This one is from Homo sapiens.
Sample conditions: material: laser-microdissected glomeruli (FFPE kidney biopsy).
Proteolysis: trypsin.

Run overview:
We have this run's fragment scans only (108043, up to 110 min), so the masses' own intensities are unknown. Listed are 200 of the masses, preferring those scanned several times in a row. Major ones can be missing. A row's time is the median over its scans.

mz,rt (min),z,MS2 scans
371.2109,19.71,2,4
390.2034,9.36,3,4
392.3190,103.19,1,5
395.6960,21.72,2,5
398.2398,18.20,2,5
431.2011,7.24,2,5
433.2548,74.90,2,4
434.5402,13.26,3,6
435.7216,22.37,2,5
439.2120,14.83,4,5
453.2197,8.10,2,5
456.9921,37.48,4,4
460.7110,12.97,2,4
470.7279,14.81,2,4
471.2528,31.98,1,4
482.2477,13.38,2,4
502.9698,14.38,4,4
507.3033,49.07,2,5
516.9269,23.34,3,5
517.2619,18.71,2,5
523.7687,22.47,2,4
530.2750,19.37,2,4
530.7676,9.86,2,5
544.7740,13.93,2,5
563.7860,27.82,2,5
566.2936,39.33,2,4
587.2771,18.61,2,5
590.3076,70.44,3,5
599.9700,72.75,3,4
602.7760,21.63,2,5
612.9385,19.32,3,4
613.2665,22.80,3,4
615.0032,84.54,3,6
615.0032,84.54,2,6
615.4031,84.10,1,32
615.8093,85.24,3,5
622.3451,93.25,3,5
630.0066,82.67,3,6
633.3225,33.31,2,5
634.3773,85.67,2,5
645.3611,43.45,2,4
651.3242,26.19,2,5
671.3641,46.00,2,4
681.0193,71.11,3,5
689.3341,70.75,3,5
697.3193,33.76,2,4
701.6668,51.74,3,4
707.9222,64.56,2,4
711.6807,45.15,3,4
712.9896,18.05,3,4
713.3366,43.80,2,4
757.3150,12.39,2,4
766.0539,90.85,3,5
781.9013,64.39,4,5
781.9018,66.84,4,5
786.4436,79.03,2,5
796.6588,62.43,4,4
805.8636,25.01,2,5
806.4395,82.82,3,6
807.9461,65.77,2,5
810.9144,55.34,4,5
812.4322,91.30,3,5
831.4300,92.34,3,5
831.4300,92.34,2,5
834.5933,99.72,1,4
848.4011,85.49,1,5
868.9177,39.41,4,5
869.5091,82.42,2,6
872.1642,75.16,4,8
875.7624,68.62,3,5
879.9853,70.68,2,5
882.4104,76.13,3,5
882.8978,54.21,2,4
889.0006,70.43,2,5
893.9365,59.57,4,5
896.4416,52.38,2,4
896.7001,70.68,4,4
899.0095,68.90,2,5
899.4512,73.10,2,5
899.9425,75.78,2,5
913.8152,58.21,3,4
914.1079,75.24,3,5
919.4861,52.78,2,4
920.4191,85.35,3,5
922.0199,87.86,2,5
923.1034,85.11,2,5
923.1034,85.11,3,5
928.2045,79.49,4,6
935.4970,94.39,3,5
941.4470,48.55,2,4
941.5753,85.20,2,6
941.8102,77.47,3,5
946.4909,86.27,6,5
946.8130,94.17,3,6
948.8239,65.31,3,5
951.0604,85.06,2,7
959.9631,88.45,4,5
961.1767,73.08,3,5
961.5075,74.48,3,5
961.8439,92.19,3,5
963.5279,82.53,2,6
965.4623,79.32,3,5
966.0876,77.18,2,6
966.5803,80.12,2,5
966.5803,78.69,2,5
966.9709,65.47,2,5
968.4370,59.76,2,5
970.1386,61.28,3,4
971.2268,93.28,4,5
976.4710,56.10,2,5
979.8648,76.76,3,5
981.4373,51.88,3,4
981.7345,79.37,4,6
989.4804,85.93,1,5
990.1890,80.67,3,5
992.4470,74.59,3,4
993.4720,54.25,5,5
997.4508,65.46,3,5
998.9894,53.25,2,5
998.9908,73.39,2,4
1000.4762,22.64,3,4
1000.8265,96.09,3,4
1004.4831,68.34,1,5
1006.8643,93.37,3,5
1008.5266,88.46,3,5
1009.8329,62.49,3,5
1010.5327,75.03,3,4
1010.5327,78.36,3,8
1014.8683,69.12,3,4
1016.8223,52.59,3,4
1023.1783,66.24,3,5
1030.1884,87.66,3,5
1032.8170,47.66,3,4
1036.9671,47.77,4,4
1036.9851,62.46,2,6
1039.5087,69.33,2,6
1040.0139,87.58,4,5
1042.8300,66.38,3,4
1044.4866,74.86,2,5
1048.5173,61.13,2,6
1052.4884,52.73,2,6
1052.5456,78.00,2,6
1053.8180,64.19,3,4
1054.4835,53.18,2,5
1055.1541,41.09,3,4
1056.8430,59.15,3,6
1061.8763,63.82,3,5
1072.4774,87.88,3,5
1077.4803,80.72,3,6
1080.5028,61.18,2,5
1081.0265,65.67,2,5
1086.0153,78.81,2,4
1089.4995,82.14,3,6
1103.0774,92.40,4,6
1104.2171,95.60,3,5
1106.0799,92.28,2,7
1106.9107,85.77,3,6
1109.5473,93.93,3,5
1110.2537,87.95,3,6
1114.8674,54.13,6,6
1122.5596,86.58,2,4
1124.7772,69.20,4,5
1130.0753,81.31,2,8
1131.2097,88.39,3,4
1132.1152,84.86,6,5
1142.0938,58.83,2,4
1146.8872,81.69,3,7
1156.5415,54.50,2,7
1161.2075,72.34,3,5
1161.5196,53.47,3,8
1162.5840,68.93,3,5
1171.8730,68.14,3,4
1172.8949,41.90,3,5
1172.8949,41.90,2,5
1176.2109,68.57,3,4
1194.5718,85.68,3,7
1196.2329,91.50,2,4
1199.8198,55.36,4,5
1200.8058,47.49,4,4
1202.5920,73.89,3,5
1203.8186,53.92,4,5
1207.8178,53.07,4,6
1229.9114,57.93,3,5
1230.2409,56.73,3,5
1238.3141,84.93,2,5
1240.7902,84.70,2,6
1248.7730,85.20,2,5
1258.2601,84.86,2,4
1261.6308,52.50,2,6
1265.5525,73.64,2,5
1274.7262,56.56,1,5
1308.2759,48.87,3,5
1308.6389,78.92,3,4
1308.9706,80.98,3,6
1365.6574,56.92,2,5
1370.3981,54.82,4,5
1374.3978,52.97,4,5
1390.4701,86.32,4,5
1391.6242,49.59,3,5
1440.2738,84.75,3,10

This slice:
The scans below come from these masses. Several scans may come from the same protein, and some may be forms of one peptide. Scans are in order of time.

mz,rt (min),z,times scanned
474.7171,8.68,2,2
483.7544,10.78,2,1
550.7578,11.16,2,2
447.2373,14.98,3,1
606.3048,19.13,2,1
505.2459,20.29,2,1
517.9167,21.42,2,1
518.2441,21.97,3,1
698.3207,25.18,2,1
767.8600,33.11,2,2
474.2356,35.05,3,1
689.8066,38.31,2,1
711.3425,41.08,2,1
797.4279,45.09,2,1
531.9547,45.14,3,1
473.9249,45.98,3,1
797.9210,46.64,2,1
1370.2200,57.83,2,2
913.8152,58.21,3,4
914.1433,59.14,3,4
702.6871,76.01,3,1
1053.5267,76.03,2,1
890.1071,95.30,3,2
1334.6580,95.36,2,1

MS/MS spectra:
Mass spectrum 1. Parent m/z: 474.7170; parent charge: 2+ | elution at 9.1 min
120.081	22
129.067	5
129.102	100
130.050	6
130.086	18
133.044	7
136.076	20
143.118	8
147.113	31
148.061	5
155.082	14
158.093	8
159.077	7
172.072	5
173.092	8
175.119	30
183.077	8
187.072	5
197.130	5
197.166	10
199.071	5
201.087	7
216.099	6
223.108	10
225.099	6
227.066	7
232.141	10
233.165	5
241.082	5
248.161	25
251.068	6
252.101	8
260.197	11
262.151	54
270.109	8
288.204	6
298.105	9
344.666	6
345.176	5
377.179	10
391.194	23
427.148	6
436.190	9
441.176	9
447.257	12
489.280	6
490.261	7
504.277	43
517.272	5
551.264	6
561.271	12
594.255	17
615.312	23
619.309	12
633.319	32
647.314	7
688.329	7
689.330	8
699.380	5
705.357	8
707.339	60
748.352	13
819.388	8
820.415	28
Labelled peaks:
175.12 y1 +R
262.15 y2 +S
391.19 y3 +E
504.28 y4 +L
633.32 y5 +E
819.39 y7 +N[+0.9840]A
158.09 y1-17
615.31 y5-18
227.07 b2-18
298.11 b3-18
427.15 b4-18
ID: EN[+0.9840]AELESR (prob. 90%); EAN[+0.9840]ELESR (prob. 5%)

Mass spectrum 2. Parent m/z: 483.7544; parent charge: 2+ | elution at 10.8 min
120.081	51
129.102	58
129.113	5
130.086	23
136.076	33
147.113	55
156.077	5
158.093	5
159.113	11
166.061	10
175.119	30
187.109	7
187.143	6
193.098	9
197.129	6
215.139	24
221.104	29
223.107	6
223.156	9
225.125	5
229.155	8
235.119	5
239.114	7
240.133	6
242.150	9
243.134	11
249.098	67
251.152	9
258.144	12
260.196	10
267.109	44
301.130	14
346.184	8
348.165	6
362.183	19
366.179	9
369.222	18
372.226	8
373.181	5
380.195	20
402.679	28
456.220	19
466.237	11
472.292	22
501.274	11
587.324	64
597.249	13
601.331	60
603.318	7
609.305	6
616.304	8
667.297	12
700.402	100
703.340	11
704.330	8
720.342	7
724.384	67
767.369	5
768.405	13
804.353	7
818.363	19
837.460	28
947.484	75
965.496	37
Labelled peaks:
229.16 y2 +PL
472.29 y4 +SR
601.33 y5 +Q[+0.9840]
700.40 y6 +V
837.46 y7 +H
267.11 b2 +EH
366.18 b3 +V
249.10 b2-18
348.17 b3-18
720.34 b6-18
239.11 a2
373.18 int. Q[+0.9840]SR
129.11 immonium R
ID: EHVQ[+0.9840]SRPL (prob. 99%)

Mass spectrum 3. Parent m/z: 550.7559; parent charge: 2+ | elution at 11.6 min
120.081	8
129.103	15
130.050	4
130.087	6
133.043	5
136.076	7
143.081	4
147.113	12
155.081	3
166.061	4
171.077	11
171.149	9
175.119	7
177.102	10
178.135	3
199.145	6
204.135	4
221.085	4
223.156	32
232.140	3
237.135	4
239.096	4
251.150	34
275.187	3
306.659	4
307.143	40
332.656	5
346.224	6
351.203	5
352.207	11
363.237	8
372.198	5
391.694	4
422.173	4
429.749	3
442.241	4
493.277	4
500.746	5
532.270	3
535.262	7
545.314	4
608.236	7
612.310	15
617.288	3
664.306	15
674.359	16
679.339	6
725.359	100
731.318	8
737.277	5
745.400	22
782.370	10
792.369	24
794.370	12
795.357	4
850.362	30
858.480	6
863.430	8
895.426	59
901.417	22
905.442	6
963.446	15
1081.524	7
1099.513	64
Labelled peaks:
147.11 y1 +K
307.14 y2 +C[+57.0215]
422.17 y3 +D
608.24 y5 +GE
737.28 y6 +E
850.36 y7 +L
963.45 y8 +L
251.15 b2 +HL
493.28 b4 +LE
679.34 b6 +GE
794.37 b7 +D
129.10 y1-18
130.09 y1-17
346.22 b3-18
223.16 a2
133.04 immonium C(cam)
ID: HLLEGEDC[+57.0215]K (prob. 99%)

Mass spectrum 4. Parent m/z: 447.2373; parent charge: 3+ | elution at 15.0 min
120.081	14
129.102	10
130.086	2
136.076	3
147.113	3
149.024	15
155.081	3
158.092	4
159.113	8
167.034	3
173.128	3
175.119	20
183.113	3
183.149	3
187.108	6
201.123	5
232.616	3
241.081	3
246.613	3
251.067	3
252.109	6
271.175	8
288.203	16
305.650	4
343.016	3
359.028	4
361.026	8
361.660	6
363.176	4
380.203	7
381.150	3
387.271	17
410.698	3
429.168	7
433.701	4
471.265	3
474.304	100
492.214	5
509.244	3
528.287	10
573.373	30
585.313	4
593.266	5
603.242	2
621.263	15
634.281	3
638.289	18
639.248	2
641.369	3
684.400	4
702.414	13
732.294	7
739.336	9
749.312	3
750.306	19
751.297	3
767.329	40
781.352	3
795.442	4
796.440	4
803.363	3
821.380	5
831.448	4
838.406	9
Labelled peaks:
175.12 y1 +R
288.20 y2 +L
387.27 y3 +V
474.30 y4 +S
573.37 y5 +V
702.41 y6 +E
831.45 y7 +E
380.20 b3 +KNH
509.24 b4 +E
638.29 b5 +E
767.33 b6 +E
433.70 b7^2 +V
158.09 y1-17
271.18 y2-17
684.40 y6-18
363.18 b3-17
246.61 b4-17^2
621.26 b5-17
749.31 b6-18
750.31 b6-17
739.34 a6
159.11 int. VS-28
187.11 int. VS
252.11 int. NH
381.15 int. NHE
ID: KNHEEEVSVLR (prob. 99%)

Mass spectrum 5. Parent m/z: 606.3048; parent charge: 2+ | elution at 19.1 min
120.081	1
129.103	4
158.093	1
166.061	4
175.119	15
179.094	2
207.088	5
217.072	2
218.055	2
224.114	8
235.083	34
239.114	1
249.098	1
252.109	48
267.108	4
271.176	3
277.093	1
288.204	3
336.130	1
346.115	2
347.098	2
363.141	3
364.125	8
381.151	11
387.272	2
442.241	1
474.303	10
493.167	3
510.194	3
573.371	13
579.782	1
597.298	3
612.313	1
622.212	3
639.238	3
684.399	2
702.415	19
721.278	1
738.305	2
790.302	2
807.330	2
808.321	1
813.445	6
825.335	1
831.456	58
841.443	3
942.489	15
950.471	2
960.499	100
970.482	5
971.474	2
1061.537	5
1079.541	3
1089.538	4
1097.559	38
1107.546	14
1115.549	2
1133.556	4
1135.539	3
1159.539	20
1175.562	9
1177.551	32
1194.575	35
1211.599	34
Against scan 4, this peptide measures about 128.10 Da lighter. Recurring here: that scan's y1, y2, y3, y4, y5, y6 and y7. Shifted by that mass: that scan's b3 to 252.11 (b2 here), b4 to 381.15 (b3 here), b5 to 510.19 (b4 here), b6 to 639.24 (b5 here).
Labelled peaks:
175.12 y1 +R
288.20 y2 +L
387.27 y3 +V
474.30 y4 +S
573.37 y5 +V
702.42 y6 +E
831.46 y7 +E
960.50 y8 +E
1097.56 y9 +H
252.11 b2 +NH
381.15 b3 +E
510.19 b4 +E
639.24 b5 +E
738.31 b6 +V
825.34 b7 +S
158.09 y1-17
271.18 y2-17
684.40 y6-18
813.45 y7-18
942.49 y8-18
1079.54 y9-18
235.08 b2-17
363.14 b3-18
364.13 b3-17
493.17 b4-17
622.21 b5-17
721.28 b6-17
807.33 b7-18
224.11 a2
597.30 precursor-18^2
1211.60 precursor
239.11 int. HE-28
249.10 int. HE-18
267.11 int. HE
ID: NHEEEVSVLR (prob. 99%)

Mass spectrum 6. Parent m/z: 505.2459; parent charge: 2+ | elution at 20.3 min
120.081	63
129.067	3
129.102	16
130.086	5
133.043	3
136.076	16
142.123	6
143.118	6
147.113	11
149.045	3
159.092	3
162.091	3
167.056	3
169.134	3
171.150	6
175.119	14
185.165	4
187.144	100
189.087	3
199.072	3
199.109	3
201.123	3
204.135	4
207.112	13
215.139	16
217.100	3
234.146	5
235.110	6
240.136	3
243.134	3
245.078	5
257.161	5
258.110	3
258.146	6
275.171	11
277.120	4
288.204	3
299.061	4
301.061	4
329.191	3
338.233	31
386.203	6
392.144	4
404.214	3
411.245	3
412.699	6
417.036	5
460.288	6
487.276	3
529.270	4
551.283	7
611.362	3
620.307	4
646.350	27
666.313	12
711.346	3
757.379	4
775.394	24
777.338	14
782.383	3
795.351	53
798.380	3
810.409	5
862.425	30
Labelled peaks:
147.11 y1 +K
275.17 y2 +Q
404.21 y3 +Q[+0.9840]
551.28 y4 +F
666.31 y5 +D
795.35 y6 +E
215.14 b2 +TI
129.10 y1-18
130.09 y1-17
257.16 y2-18
258.15 y2-17
386.20 y3-18
777.34 y6-18
187.14 a2
243.13 int. IE
245.08 int. ED
258.11 int. Q[+0.9840]Q
277.12 int. FQ[+0.9840]
392.14 int. EDF
120.08 immonium F
ID: TIEDFQ[+0.9840]QK (prob. 99%)

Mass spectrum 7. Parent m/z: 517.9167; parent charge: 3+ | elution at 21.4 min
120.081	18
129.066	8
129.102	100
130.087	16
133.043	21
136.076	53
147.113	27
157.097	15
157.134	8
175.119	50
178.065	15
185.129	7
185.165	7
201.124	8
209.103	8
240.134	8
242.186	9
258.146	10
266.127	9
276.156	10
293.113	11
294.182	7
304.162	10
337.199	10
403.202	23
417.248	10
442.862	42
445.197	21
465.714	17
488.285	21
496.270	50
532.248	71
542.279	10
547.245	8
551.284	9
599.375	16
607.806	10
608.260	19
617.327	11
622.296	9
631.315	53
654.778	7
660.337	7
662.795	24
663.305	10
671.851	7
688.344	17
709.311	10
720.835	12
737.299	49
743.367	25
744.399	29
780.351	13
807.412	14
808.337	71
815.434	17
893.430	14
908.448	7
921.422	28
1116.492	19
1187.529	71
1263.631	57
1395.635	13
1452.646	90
Labelled peaks:
175.12 y1 +R
403.20 y3 +NN
532.25 y4 +E
631.32 y5 +V
744.40 y6 +L
815.43 y7 +A
1395.64 y11
445.20 b3 +RC[+57.0215]Q
608.26 b4 +Y
737.30 b5 +E
808.34 b6 +A
921.42 b7 +L
709.31 a5
893.43 a7
133.04 immonium C(cam)
136.08 immonium Y
ID: RC[+57.0215]QYEALVENNR (prob. 99%)

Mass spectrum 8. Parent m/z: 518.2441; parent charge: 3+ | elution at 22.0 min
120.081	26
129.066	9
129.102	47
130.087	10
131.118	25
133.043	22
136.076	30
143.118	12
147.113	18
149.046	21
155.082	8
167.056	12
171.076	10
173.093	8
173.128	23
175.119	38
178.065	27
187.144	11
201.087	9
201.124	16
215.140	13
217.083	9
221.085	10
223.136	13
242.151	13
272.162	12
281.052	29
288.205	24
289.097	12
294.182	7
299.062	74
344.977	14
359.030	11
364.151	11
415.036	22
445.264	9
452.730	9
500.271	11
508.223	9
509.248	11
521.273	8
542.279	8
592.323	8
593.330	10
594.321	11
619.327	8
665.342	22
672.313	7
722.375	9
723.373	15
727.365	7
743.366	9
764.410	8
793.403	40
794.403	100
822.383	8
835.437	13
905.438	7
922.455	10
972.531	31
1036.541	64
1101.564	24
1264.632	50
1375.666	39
Labelled peaks:
175.12 y1 +R
445.26 y3 +NR
223.14 y3^2
972.53 y8
1101.56 y9 +E
1264.63 y10 +Y
289.10 b2 +C[+57.0215]Q
672.31 y5-17
542.28 y9-18^2
1375.67 y11-17
133.04 a1
364.15 int. YEA
136.08 immonium Y
ID: C[+57.0215]QYEALVEN[+0.9840]NRR (prob. 45%); anything else (prob. 55%)

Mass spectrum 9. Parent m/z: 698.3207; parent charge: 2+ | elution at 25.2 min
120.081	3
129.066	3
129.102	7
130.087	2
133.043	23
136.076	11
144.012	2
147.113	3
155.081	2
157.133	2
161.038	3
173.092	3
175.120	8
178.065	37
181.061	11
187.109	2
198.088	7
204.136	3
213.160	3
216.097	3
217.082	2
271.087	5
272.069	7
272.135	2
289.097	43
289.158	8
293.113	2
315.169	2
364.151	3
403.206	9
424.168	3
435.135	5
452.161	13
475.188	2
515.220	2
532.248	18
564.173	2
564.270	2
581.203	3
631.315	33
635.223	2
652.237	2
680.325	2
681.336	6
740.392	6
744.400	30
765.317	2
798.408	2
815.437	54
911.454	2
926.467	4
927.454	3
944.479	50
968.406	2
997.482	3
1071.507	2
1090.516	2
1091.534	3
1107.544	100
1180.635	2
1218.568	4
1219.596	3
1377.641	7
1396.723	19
Compared with scan 7, the neutral mass is about 156.10 Da lighter. Recurring here: scan 7's y1, y3, y4, y5, y6 and y7. Moved by the same mass: that scan's b3 to 289.10 (b2 here), b4 to 452.16 (b3 here), b5 to 581.20 (b4 here), b6 to 652.24 (b5 here), b7 to 765.32 (b6 here).
Labelled peaks:
175.12 y1 +R
289.16 y2 +N
403.21 y3 +N
532.25 y4 +E
631.32 y5 +V
744.40 y6 +L
815.44 y7 +A
944.48 y8 +E
1107.54 y9 +Y
289.10 b2 +C[+57.0215]Q
452.16 b3 +Y
581.20 b4 +E
652.24 b5 +A
765.32 b6 +L
272.14 y2-17
515.22 y4-17
798.41 y7-17
926.47 y8-18
927.45 y8-17
1090.52 y9-17
1218.57 y10-17
271.09 b2-18
272.07 b2-17
435.14 b3-17
564.17 b4-17
133.04 a1
424.17 a3
213.16 int. LV
293.11 int. YE
364.15 int. YEA
136.08 immonium Y
ID: C[+57.0215]QYEALVENNR (prob. 99%)

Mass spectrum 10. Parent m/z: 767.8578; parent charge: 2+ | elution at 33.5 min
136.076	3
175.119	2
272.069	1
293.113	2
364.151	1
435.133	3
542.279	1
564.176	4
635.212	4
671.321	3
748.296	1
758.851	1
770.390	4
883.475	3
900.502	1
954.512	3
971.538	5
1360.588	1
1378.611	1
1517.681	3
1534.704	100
Labelled peaks:
175.12 y1 +R
900.50 y7
971.54 y8 +A
272.07 b2 +C[+39.9949]Q
435.13 b3 +Y
564.18 b4 +E
635.21 b5 +A
748.30 b6 +L
1360.59 b11
542.28 y4-17
671.32 y5-17
770.39 y6-17
883.48 y7-17
954.51 y8-17
758.85 precursor-18^2
1534.70 precursor
364.15 int. YEA
136.08 immonium Y
ID: C[+39.9949]QYEALVENNRR (prob. 75%); anything else (prob. 25%)

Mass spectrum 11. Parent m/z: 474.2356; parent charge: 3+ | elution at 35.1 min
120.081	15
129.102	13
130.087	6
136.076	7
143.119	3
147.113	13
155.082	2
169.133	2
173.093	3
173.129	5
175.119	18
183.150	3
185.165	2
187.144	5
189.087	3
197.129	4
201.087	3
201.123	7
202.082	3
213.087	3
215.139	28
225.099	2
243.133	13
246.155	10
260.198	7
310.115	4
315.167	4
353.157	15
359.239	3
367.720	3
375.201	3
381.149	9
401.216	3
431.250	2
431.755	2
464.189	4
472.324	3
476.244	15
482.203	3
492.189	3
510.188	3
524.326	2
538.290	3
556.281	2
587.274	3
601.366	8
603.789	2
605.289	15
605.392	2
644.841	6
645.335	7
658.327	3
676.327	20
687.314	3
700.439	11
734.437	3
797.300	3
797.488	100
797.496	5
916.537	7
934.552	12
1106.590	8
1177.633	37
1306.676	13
Labelled peaks:
175.12 y1 +R
246.16 y2 +A
375.20 y3 +E
476.24 y4 +T
605.29 y5 +E
676.33 y6 +A
202.08 b2 +NS
315.17 b3 +L
587.27 y5-18
ID: NSLESTLAETEAR (prob. 99%)

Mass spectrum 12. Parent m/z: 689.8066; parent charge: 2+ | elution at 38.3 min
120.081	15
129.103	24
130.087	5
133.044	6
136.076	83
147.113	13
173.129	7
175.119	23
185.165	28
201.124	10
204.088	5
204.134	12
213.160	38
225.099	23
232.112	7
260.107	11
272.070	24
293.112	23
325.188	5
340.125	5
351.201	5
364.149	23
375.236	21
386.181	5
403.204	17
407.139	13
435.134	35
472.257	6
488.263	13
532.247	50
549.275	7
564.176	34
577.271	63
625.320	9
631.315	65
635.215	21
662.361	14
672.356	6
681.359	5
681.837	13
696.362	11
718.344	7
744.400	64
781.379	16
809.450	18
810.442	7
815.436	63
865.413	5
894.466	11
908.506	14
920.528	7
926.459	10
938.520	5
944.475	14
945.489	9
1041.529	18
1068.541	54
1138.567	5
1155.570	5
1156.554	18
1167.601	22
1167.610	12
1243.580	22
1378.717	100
Relative to scan 9, this peptide measures about 17.03 Da lighter. Recurring here: scan 9's y1, y3, y4, y5, y6, y7 and y8. Moved by the same mass: scan 9's b2 to 272.07, b3 to 435.13, b4 to 564.18, b5 to 635.22.
Labelled peaks:
175.12 y1 +R
403.20 y3 +NN
532.25 y4 +E
631.32 y5 +V
744.40 y6 +L
815.44 y7 +A
944.48 y8 +E
272.07 b2 +C[+57.0215]Q[-17.0265]
435.13 b3 +Y
564.18 b4 +E
635.22 b5 +A
386.18 y3-17
133.04 a1
407.14 a3
185.17 int. LV-28
213.16 int. LV
293.11 int. YE
364.15 int. YEA
136.08 immonium Y
ID: C[+57.0215]Q[-17.0265]YEALVENNR (prob. 75%); anything else (prob. 25%)

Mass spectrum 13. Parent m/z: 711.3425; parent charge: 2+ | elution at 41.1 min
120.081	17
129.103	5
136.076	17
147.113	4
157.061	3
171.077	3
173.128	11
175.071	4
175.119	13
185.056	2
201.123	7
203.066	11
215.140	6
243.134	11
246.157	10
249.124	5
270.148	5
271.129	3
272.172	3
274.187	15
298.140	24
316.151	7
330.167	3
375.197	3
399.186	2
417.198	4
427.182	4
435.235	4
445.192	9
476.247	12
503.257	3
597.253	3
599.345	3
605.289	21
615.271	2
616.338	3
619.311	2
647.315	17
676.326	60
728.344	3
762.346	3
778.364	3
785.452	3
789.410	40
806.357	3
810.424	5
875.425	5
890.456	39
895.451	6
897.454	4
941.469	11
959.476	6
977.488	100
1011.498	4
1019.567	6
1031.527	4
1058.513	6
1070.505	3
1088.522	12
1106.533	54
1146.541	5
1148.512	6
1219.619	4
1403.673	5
Compared with scan 11, the neutral mass is about 0.99 Da heavier. Shared peaks include scan 11's y1, y2, y3, y4, y5 and y6. Shifted by that mass: that scan's b2 to 203.07, b3 to 316.15.
Labelled peaks:
175.12 y1 +R
246.16 y2 +A
375.20 y3 +E
476.25 y4 +T
605.29 y5 +E
676.33 y6 +A
789.41 y7 +L
890.46 y8 +T
977.49 y9 +S
1106.53 y10 +E
1219.62 y11 +L
203.07 b2 +N[+0.9840]S
316.15 b3 +L
445.19 b4 +E
959.48 y9-18
1088.52 y10-18
185.06 b2-18
298.14 b3-18
427.18 b4-18
728.34 b7-18
175.07 a2
417.20 a4
173.13 int. SL-28
201.12 int. SL
215.14 int. TL
243.13 int. LE
330.17 int. SLE
ID: N[+0.9840]SLESTLAETEAR (prob. 98%)

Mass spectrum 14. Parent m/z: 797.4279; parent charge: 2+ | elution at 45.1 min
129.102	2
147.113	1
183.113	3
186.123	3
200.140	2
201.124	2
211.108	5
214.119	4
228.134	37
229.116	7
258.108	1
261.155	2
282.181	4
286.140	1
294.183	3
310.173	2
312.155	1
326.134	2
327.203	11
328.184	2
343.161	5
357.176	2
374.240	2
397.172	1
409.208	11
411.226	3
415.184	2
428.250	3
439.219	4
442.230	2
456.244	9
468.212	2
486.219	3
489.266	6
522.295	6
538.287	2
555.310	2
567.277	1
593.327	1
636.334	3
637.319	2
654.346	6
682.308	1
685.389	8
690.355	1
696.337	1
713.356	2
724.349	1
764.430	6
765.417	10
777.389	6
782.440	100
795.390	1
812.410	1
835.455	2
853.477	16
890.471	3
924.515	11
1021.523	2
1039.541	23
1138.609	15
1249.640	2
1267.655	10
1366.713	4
Labelled peaks:
147.11 y1 +K
261.16 y2 +N
374.24 y3 +L
489.27 y4 +D
685.39 y6 +PV
782.44 y7 +P
853.48 y8 +A
924.52 y9 +A
1039.54 y10 +D
1138.61 y11 +V
1267.66 y12 +E
1366.71 y13 +V
228.13 b2 +LN
327.20 b3 +V
456.24 b4 +E
555.31 b5 +V
812.41 b8 +DAA
129.10 y1-18
764.43 y7-18
765.42 y7-17
1021.52 y10-18
1249.64 y12-18
211.11 b2-17
310.17 b3-17
439.22 b4-17
538.29 b5-17
724.35 b7-17
795.39 b8-17
200.14 a2
428.25 a4
186.12 int. NV-28
201.12 int. VE-28
214.12 int. NV
229.12 int. VE
258.11 int. DAA
286.14 int. VDA
294.18 int. PPV
312.16 int. PVD
328.18 int. VEV
343.16 int. NVE
357.18 int. VDAA
409.21 int. PPVD
415.18 int. EVDA
442.23 int. NVEV
522.30 int. PPVDL
636.33 int. PPVDLN
ID: LNVEVDAAPPVDLNK (prob. 99%)

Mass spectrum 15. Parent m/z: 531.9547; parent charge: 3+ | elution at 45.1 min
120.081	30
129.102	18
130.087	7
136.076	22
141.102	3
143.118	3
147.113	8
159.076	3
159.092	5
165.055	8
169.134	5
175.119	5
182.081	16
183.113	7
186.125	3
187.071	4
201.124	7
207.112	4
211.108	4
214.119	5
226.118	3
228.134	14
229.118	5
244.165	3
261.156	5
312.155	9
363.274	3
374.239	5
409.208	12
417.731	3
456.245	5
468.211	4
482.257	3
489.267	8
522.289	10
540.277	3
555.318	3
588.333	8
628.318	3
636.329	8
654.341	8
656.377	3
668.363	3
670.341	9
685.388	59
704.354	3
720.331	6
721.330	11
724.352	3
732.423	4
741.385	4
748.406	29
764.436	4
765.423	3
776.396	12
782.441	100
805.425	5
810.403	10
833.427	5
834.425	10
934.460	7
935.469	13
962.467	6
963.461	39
The same neutral mass as scan 14, at another charge and at about the same time. Shared peaks include that scan's b4, b5, y1, y2, y3, y4, y6 and y7.
Labelled peaks:
147.11 y1 +K
261.16 y2 +N
374.24 y3 +L
489.27 y4 +D
588.33 y5 +V
685.39 y6 +P
782.44 y7 +P
228.13 b2 +LN
456.25 b4 +VE
555.32 b5 +V
670.34 b6 +D
741.39 b7 +A
129.10 y1-18
130.09 y1-17
668.36 y6-17
764.44 y7-18
765.42 y7-17
211.11 b2-17
724.35 b7-17
312.16 int. PVD
409.21 int. PPVD
522.29 int. PPVDL
ID: LNVEVDAAPPVDLNK (prob. 99%)

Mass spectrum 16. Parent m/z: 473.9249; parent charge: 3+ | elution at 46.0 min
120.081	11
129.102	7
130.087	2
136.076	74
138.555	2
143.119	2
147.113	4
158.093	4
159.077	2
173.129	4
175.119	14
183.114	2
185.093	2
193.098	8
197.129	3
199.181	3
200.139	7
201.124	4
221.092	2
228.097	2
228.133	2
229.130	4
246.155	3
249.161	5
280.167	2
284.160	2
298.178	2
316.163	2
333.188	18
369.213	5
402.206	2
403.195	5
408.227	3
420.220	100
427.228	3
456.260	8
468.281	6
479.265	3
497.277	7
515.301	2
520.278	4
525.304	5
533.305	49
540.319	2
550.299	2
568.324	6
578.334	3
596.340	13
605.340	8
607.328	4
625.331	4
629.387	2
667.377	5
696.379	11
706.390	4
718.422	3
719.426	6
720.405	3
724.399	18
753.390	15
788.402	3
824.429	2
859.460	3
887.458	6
Labelled peaks:
175.12 y1 +R
246.16 y2 +A
333.19 y3 +S
420.22 y4 +S
533.31 y5 +I
753.39 y7 +GY
824.43 y8 +A
197.13 b2 +VP
284.16 b3 +S
468.28 b5 +LA
525.30 b6 +G
596.34 b7 +A
667.38 b8 +A
724.40 b9 +G
887.46 b10 +Y
158.09 y1-17
229.13 y2-17
316.16 y3-17
402.21 y4-18
403.20 y4-17
578.33 b7-18
706.39 b9-18
159.08 int. SA
173.13 int. SL-28
183.11 int. SL-18
185.09 int. PS
193.10 int. GY-28
201.12 int. SL
221.09 int. GY
280.17 int. PSL-18
298.18 int. PSL
369.21 int. PSLA
136.08 immonium Y
ID: VPSLAGAAGYISSAR (prob. 99%)

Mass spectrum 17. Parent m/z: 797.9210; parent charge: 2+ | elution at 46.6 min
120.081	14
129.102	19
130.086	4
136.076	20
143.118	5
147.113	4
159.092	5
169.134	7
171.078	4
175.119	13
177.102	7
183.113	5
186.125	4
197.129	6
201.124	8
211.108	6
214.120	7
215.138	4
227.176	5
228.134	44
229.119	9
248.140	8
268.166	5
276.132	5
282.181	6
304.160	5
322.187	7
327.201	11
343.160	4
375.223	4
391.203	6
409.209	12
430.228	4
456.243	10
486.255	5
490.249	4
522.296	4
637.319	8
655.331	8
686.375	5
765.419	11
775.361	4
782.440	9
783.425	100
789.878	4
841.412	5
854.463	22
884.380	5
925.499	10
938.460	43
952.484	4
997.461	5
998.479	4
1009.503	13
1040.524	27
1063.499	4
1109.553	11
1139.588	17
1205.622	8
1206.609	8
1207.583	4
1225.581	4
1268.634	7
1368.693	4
Against scan 15, the neutral mass is about 0.99 Da heavier. Shared peaks include scan 15's b2, b4 and y1. Shifted by that mass: that scan's y3 to 375.22, y4 to 490.25, y6 to 686.38, y7 to 783.43.
Labelled peaks:
147.11 y1 +K
375.22 y3 +LN[+0.9840]
490.25 y4 +D
686.38 y6 +PV
783.43 y7 +P
854.46 y8 +A
925.50 y9 +A
1040.52 y10 +D
1139.59 y11 +V
1268.63 y12 +E
228.13 b2 +LN
327.20 b3 +V
456.24 b4 +E
129.10 y1-18
130.09 y1-17
765.42 y7-18
211.11 b2-17
169.13 int. PV-28
186.13 int. NV-28
197.13 int. PV
201.12 int. VE-28
214.12 int. NV
229.12 int. VE
343.16 int. NVE
409.21 int. PPVD
637.32 int. PPVDLN[+0.9840]
ID: LNVEVDAAPPVDLN[+0.9840]K (prob. 98%)

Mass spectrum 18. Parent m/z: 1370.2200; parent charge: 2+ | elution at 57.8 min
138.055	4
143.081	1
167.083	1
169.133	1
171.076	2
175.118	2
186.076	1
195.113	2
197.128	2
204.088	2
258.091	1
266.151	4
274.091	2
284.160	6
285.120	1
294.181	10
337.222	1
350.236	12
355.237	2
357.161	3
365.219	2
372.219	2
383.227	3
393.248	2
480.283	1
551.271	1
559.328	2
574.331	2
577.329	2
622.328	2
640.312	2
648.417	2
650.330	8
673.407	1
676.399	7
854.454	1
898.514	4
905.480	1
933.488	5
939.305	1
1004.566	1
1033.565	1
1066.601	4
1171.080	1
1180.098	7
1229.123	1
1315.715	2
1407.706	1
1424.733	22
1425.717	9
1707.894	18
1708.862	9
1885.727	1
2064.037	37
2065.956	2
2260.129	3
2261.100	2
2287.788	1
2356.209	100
Labelled peaks:
175.12 y1 +R
574.33 y5
673.41 y6 +V
898.51 y8 +PQ
1066.60 y10 +PA
1424.73 y13 +PC[+57.0215]T
1707.89 y16 +PSV
854.45 y16^2
2064.04 y19 +PC[+57.0215]V
2260.13 y21 +PV
197.13 b2 +VP
284.16 b3 +S
383.23 b4 +V
480.28 b5 +P
577.33 b6 +P
676.40 b7 +V
933.49 b9 +PC[+57.0215]
1315.72 b13
1407.71 y13-17
266.15 b3-18
365.22 b4-18
559.33 b6-18
169.13 a2
355.24 a4
294.18 int. VPP
357.16 int. VPC[+57.0215]
393.25 int. VPPV
640.31 int. PC[+57.0215]VPSV
650.33 int. PPVPC[+57.0215]V
ID: VPSVPPVPC[+57.0215]VPSVPC[+57.0215]TPAPQVGTQIR (prob. 99%)

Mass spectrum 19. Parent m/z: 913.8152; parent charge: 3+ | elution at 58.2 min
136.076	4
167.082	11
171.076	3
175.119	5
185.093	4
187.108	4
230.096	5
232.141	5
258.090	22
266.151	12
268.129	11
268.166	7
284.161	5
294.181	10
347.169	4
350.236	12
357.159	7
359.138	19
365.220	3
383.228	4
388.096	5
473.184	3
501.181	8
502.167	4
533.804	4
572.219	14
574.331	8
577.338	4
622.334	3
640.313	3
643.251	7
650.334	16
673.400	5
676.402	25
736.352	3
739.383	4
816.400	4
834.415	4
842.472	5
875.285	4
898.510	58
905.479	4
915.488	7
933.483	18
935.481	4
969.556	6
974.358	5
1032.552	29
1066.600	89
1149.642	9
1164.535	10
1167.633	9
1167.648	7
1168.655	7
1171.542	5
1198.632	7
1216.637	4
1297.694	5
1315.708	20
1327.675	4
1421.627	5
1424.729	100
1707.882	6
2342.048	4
Same neutral mass as scan 18, in a different charge state and at about the same time. Shared peaks include that scan's b13, y1, y5, y6, y8, y10, y13 and y16.
Labelled peaks:
175.12 y1 +R
574.33 y5
673.40 y6 +V
898.51 y8 +PQ
969.56 y9 +A
1066.60 y10 +P
533.80 y10^2
1167.65 y11 +T
1327.68 y12 +C[+57.0215]
1424.73 y13 +P
1707.88 y16 +PSV
284.16 b3 +VPS
383.23 b4 +V
577.34 b6 +PP
676.40 b7 +V
933.48 b9 +PC[+57.0215]
1032.55 b10 +V
1216.64 b12 +PS
1315.71 b13 +V
1149.64 y11-18
266.15 b3-18
365.22 b4-18
1198.63 b12-18
1297.69 b13-18
167.08 int. PS-18
185.09 int. PS
187.11 int. SV
230.10 int. PC[+57.0215]-28
258.09 int. PC[+57.0215]
294.18 int. VPP
357.16 int. VPC[+57.0215]
359.14 int. PC[+57.0215]T
640.31 int. PC[+57.0215]VPSV
650.33 int. PPVPC[+57.0215]V
1168.66 y11 isotope
ID: VPSVPPVPC[+57.0215]VPSVPC[+57.0215]TPAPQVGTQIR (prob. 99%)

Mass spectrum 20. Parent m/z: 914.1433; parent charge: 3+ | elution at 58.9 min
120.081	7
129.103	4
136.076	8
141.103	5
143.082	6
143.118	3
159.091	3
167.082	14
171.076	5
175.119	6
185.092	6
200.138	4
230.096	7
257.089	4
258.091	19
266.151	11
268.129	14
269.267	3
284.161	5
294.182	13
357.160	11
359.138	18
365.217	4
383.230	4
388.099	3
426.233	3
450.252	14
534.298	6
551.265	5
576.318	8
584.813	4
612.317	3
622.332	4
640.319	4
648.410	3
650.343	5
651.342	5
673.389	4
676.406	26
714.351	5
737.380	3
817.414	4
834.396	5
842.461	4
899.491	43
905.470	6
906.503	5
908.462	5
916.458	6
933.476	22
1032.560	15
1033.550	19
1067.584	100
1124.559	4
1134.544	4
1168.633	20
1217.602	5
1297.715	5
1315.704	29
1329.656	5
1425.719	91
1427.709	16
Against scan 18, the neutral mass is about 0.98 Da heavier. The peaks in common include scan 18's b3, b4, b7, b9, b13 and y1. Shifted by that mass: scan 18's y8 to 899.49, y10 to 1067.58, y13 to 1425.72.
Labelled peaks:
175.12 y1 +R
673.39 y6
899.49 y8 +PQ[+0.9840]
450.25 y8^2
1067.58 y10 +PA
534.30 y10^2
1168.63 y11 +T
584.81 y11^2
1425.72 y13 +PC[+57.0215]
284.16 b3 +VPS
383.23 b4 +V
676.41 b7 +PPV
933.48 b9 +PC[+57.0215]
1032.56 b10 +V
1315.70 b13 +PSV
576.32 y11-17^2
266.15 b3-18
365.22 b4-18
1297.72 b13-18
648.41 a7
908.46 precursor-17^3
167.08 int. PS-18
185.09 int. PS
230.10 int. PC[+57.0215]-28
258.09 int. PC[+57.0215]
294.18 int. VPP
357.16 int. VPC[+57.0215]
359.14 int. PC[+57.0215]T
551.27 int. PPVPC[+57.0215]
ID: VPSVPPVPC[+57.0215]VPSVPC[+57.0215]TPAPQ[+0.9840]VGTQIR (prob. 70%); VPSVPPVPC[+57.0215]VPSVPC[+57.0215]TPAPQVGTQ[+0.9840]IR (prob. 15%); anything else (prob. 15%)

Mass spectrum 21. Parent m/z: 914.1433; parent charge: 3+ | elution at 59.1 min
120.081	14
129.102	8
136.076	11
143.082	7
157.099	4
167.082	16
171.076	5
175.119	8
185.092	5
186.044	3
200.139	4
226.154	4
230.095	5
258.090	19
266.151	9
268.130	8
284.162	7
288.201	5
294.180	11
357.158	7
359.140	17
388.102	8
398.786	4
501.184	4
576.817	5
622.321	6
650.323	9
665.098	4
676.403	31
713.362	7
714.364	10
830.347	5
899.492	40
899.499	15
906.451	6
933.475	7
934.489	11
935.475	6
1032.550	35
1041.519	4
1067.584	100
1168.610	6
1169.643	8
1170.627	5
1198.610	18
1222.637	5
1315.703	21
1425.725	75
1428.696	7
Labelled peaks:
175.12 y1 +R
288.20 y2 +I
899.49 y8
1067.58 y10 +PA
1168.61 y11 +T
1425.73 y13 +PC[+57.0215]
713.36 y13^2
284.16 b3 +VPS
676.40 b7
933.48 b9 +PC[+57.0215]
1032.55 b10 +V
1315.70 b13 +PSV
266.15 b3-18
1198.61 b12-18
167.08 int. PS-18
185.09 int. PS
230.10 int. PC[+57.0215]-28
258.09 int. PC[+57.0215]
294.18 int. VPP
357.16 int. VPC[+57.0215]
359.14 int. PC[+57.0215]T
ID: VPSVPPVPC[+57.0215]VPSVPC[+57.0215]TPAPQVGTQ[+0.9840]IR (prob. 45%); VPSVPPVPC[+57.0215]VPSVPC[+57.0215]TPAPQ[+0.9840]VGTQIR (prob. 40%); anything else (prob. 15%)

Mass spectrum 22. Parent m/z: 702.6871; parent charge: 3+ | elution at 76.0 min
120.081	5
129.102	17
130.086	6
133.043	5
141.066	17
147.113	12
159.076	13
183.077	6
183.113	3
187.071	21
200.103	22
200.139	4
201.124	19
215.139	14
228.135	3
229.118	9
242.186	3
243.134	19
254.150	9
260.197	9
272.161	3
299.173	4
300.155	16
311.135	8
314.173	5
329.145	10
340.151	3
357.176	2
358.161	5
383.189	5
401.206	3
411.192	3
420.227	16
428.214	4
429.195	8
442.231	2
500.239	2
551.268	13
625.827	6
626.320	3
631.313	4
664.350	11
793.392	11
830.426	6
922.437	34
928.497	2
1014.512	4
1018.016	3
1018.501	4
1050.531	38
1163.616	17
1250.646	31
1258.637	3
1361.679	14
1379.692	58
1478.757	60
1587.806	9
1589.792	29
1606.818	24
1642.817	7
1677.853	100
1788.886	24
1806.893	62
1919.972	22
Labelled peaks:
147.11 y1 +K
260.20 y2 +L
420.23 y3 +C[+57.0215]
551.27 y4 +M
664.35 y5 +L
793.39 y6 +E
922.44 y7 +E
1050.53 y8 +K
1163.62 y9 +L
1250.65 y10 +S
625.83 y10^2
1379.69 y11 +E
1478.76 y12 +V
1606.82 y13 +Q
1677.85 y14 +A
1806.89 y15 +E
1919.97 y16 +L
1018.02 y17^2 +D
187.07 b2 +AD
300.16 b3 +L
429.20 b4 +E
500.24 b5 +A
129.10 y1-18
130.09 y1-17
242.19 y2-18
1361.68 y11-18
1589.79 y13-17
830.43 y14-18^2
1788.89 y15-18
159.08 a2
272.16 a3
401.21 a4
183.11 int. SL-18
200.10 int. AQ
200.14 int. QV-28
201.12 int. SL
215.14 int. LE-28
228.14 int. QV
229.12 int. DL
243.13 int. LE
299.17 int. AQV
311.14 int. EAQ-18
314.17 int. LEA
329.15 int. EAQ
340.15 int. DLE-18
357.18 int. QVE
358.16 int. DLE
428.21 int. EAQV
442.23 int. LEAQ
133.04 immonium C(cam)
ID: ADLEAQVESLKEELMC[+57.0215]LK (prob. 99%)

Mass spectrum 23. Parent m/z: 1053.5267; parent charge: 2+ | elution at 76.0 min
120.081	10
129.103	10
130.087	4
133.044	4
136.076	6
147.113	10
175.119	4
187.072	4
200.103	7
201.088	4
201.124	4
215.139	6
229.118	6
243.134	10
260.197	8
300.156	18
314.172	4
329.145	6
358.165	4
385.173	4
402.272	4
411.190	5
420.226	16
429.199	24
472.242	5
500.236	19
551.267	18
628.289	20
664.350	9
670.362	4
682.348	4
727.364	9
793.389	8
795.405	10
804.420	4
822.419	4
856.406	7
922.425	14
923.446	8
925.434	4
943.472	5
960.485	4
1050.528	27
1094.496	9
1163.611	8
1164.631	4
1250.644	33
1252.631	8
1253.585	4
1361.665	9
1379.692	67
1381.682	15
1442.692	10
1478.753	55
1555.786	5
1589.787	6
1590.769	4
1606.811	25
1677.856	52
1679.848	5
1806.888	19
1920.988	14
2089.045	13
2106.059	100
The same neutral mass as scan 22, in a different charge state and at about the same time. The peaks in common include that scan's y8, y9, y10, y11, y12, y13, y14 and y15.
Labelled peaks:
147.11 y1 +K
260.20 y2 +L
420.23 y3 +C[+57.0215]
551.27 y4 +M
664.35 y5 +L
793.39 y6 +E
922.43 y7 +E
1050.53 y8 +K
1163.61 y9 +L
1250.64 y10 +S
1379.69 y11 +E
1478.75 y12 +V
1606.81 y13 +Q
1677.86 y14 +A
1806.89 y15 +E
960.49 y16^2 +L
187.07 b2 +AD
300.16 b3 +L
429.20 b4 +E
500.24 b5 +A
628.29 b6 +Q
727.36 b7 +V
856.41 b8 +E
1442.69 b13
1555.79 b14 +L
129.10 y1-18
130.09 y1-17
1361.67 y11-18
1589.79 y13-17
795.41 y13-17^2
411.19 b4-18
925.43 b9-18
472.24 a5
200.10 int. AQ
201.09 int. EA
201.12 int. SL
215.14 int. LE-28
229.12 int. DL
243.13 int. LE
314.17 int. LEA
329.15 int. EAQ
133.04 immonium C(cam)
ID: ADLEAQVESLKEELMC[+57.0215]LK (prob. 99%)

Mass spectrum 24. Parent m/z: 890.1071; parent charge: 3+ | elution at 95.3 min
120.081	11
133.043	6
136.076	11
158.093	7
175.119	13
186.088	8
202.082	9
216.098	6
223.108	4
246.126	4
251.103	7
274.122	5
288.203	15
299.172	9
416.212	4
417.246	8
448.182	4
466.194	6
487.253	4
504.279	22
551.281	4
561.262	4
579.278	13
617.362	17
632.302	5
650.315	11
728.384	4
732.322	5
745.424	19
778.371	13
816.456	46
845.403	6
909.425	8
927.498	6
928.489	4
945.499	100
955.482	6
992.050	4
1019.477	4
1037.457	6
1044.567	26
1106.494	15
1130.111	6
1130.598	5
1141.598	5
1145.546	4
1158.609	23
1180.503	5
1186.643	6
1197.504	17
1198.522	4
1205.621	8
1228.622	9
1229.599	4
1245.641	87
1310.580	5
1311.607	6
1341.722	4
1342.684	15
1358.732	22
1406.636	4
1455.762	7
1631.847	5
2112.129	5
Labelled peaks:
175.12 y1 +R
288.20 y2 +I
417.25 y3 +E
504.28 y4 +S
617.36 y5 +L
745.42 y6 +Q
816.46 y7 +A
945.50 y8 +E
1044.57 y9 +V
1158.61 y10 +N
1245.64 y11 +S
1358.73 y12 +I
1631.85 y14 +C[+57.0215]L
251.10 b2 +YS
466.19 b4 +SQ
579.28 b5 +L
650.32 b6 +A
778.37 b7 +Q
1197.50 b10 +MQC[+57.0215]
1310.58 b11 +L
158.09 y1-17
487.25 y4-17
927.50 y8-18
1228.62 y11-17
448.18 b4-18
561.26 b5-18
632.30 b6-18
1406.64 b12-17
223.11 a2
551.28 a5
202.08 int. SN
216.10 int. SQ
246.13 int. C[+57.0215]L-28
274.12 int. C[+57.0215]L
416.21 int. SSQL
133.04 immonium C(cam)
136.08 immonium Y
ID: YSSQLAQMQC[+57.0215]LISNVEAQLSEIR (prob. 99%)

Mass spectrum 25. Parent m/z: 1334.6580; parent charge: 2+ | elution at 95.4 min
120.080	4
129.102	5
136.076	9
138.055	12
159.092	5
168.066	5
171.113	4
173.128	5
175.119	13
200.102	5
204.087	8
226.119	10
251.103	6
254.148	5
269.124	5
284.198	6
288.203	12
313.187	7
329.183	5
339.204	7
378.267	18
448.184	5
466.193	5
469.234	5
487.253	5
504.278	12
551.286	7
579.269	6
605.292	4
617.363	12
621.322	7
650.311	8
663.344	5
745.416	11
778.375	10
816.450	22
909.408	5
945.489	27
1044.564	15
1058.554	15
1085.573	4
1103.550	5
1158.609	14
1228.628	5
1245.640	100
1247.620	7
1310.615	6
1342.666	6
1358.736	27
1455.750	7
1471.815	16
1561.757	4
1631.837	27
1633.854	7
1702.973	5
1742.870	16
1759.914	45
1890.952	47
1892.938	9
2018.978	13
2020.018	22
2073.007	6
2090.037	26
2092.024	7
The same neutral mass as scan 24, in a different charge state and at about the same time. Shared peaks include scan 24's y6, y7, y8, y9, y10, y11, y12 and y14.
Labelled peaks:
175.12 y1 +R
288.20 y2 +I
504.28 y4 +SE
617.36 y5 +L
745.42 y6 +Q
816.45 y7 +A
945.49 y8 +E
1044.56 y9 +V
1158.61 y10 +N
1245.64 y11 +S
1358.74 y12 +I
1471.82 y13 +L
1631.84 y14 +C[+57.0215]
1759.91 y15 +Q
1890.95 y16 +M
2018.98 y17 +Q
2090.04 y18 +A
251.10 b2 +YS
466.19 b4 +SQ
579.27 b5 +L
650.31 b6 +A
778.38 b7 +Q
909.41 b8 +M
487.25 y4-17
1228.63 y11-17
1742.87 y15-17
2073.01 y18-17
448.18 b4-18
551.29 a5
200.10 int. AQ
313.19 int. QLA
329.18 int. SQL
136.08 immonium Y
ID: YSSQLAQMQC[+57.0215]LISNVEAQLSEIR (prob. 99%)

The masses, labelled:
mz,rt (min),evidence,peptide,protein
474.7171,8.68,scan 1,EN[+0.9840]AELESR,"KRT36 (or a close relative), a contaminant"
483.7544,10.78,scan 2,EHVQ[+0.9840]SRPL,"KRT36 (or a close relative), a contaminant"
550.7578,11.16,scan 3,HLLEGEDC[+57.0215]K,"KRT36 (or a close relative), a contaminant"
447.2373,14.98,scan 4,KNHEEEVSVLR,"KRT36 (or a close relative), a contaminant"
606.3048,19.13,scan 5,NHEEEVSVLR,"KRT36 (or a close relative), a contaminant"
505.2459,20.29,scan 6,TIEDFQ[+0.9840]QK,"KRT36 (or a close relative), a contaminant"
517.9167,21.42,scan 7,RC[+57.0215]QYEALVENNR,"KRT36 (or a close relative), a contaminant"
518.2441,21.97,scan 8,C[+57.0215]QYEALVEN[+0.9840]NRR (only a guess),"KRT36 (or a close relative), a contaminant, if the peptide is right"
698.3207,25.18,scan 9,C[+57.0215]QYEALVENNR,"KRT36 (or a close relative), a contaminant"
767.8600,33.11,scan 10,C[+39.9949]QYEALVENNRR (uncertain),"KRT36 (or a close relative), a contaminant, if the peptide is right"
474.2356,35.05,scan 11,NSLESTLAETEAR,"KRT36 (or a close relative), a contaminant"
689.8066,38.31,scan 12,C[+57.0215]Q[-17.0265]YEALVENNR (uncertain),"KRT36 (or a close relative), a contaminant, if the peptide is right"
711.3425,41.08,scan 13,N[+0.9840]SLESTLAETEAR,"KRT36 (or a close relative), a contaminant"
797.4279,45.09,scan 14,LNVEVDAAPPVDLNK,"KRT36 (or a close relative), a contaminant"
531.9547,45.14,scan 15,LNVEVDAAPPVDLNK,"KRT36 (or a close relative), a contaminant"
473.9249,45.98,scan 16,VPSLAGAAGYISSAR,"KRT36 (or a close relative), a contaminant"
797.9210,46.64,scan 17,LNVEVDAAPPVDLN[+0.9840]K,"KRT36 (or a close relative), a contaminant"
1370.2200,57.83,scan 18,VPSVPPVPC[+57.0215]VPSVPC[+57.0215]TPAPQVGTQIR,"KRT36 (or a close relative), a contaminant"
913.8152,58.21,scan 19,VPSVPPVPC[+57.0215]VPSVPC[+57.0215]TPAPQVGTQIR,"KRT36 (or a close relative), a contaminant"
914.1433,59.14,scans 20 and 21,VPSVPPVPC[+57.0215]VPSVPC[+57.0215]TPAPQ[+0.9840]VGTQIR (site uncertain),"KRT36 (or a close relative), a contaminant"
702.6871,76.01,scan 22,ADLEAQVESLKEELMC[+57.0215]LK,"KRT36 (or a close relative), a contaminant"
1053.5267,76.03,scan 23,ADLEAQVESLKEELMC[+57.0215]LK,"KRT36 (or a close relative), a contaminant"
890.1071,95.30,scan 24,YSSQLAQMQC[+57.0215]LISNVEAQLSEIR,"KRT36 (or a close relative), a contaminant"
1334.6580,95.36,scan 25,YSSQLAQMQC[+57.0215]LISNVEAQLSEIR,"KRT36 (or a close relative), a contaminant"

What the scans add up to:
- Scans 1, 2, 3, 4, 5, 6, 7, 9, 11, 13, 14, 15, 16, 17, 18, 19, 20, 21, 22, 23, 24 and 25: 14 peptides of Keratin, type I cuticular Ha6 (KRT36, O76013), a common contaminant. These scans cover residues 39-53, 117-124, 146-153, 211-239, 246-260, 266-277, 331-366, 395-403, 419-444 and 460-467 of its 467 residues. 2 of the peptides could also come from a close relative. Scans 8, 10 and 12 may belong here too.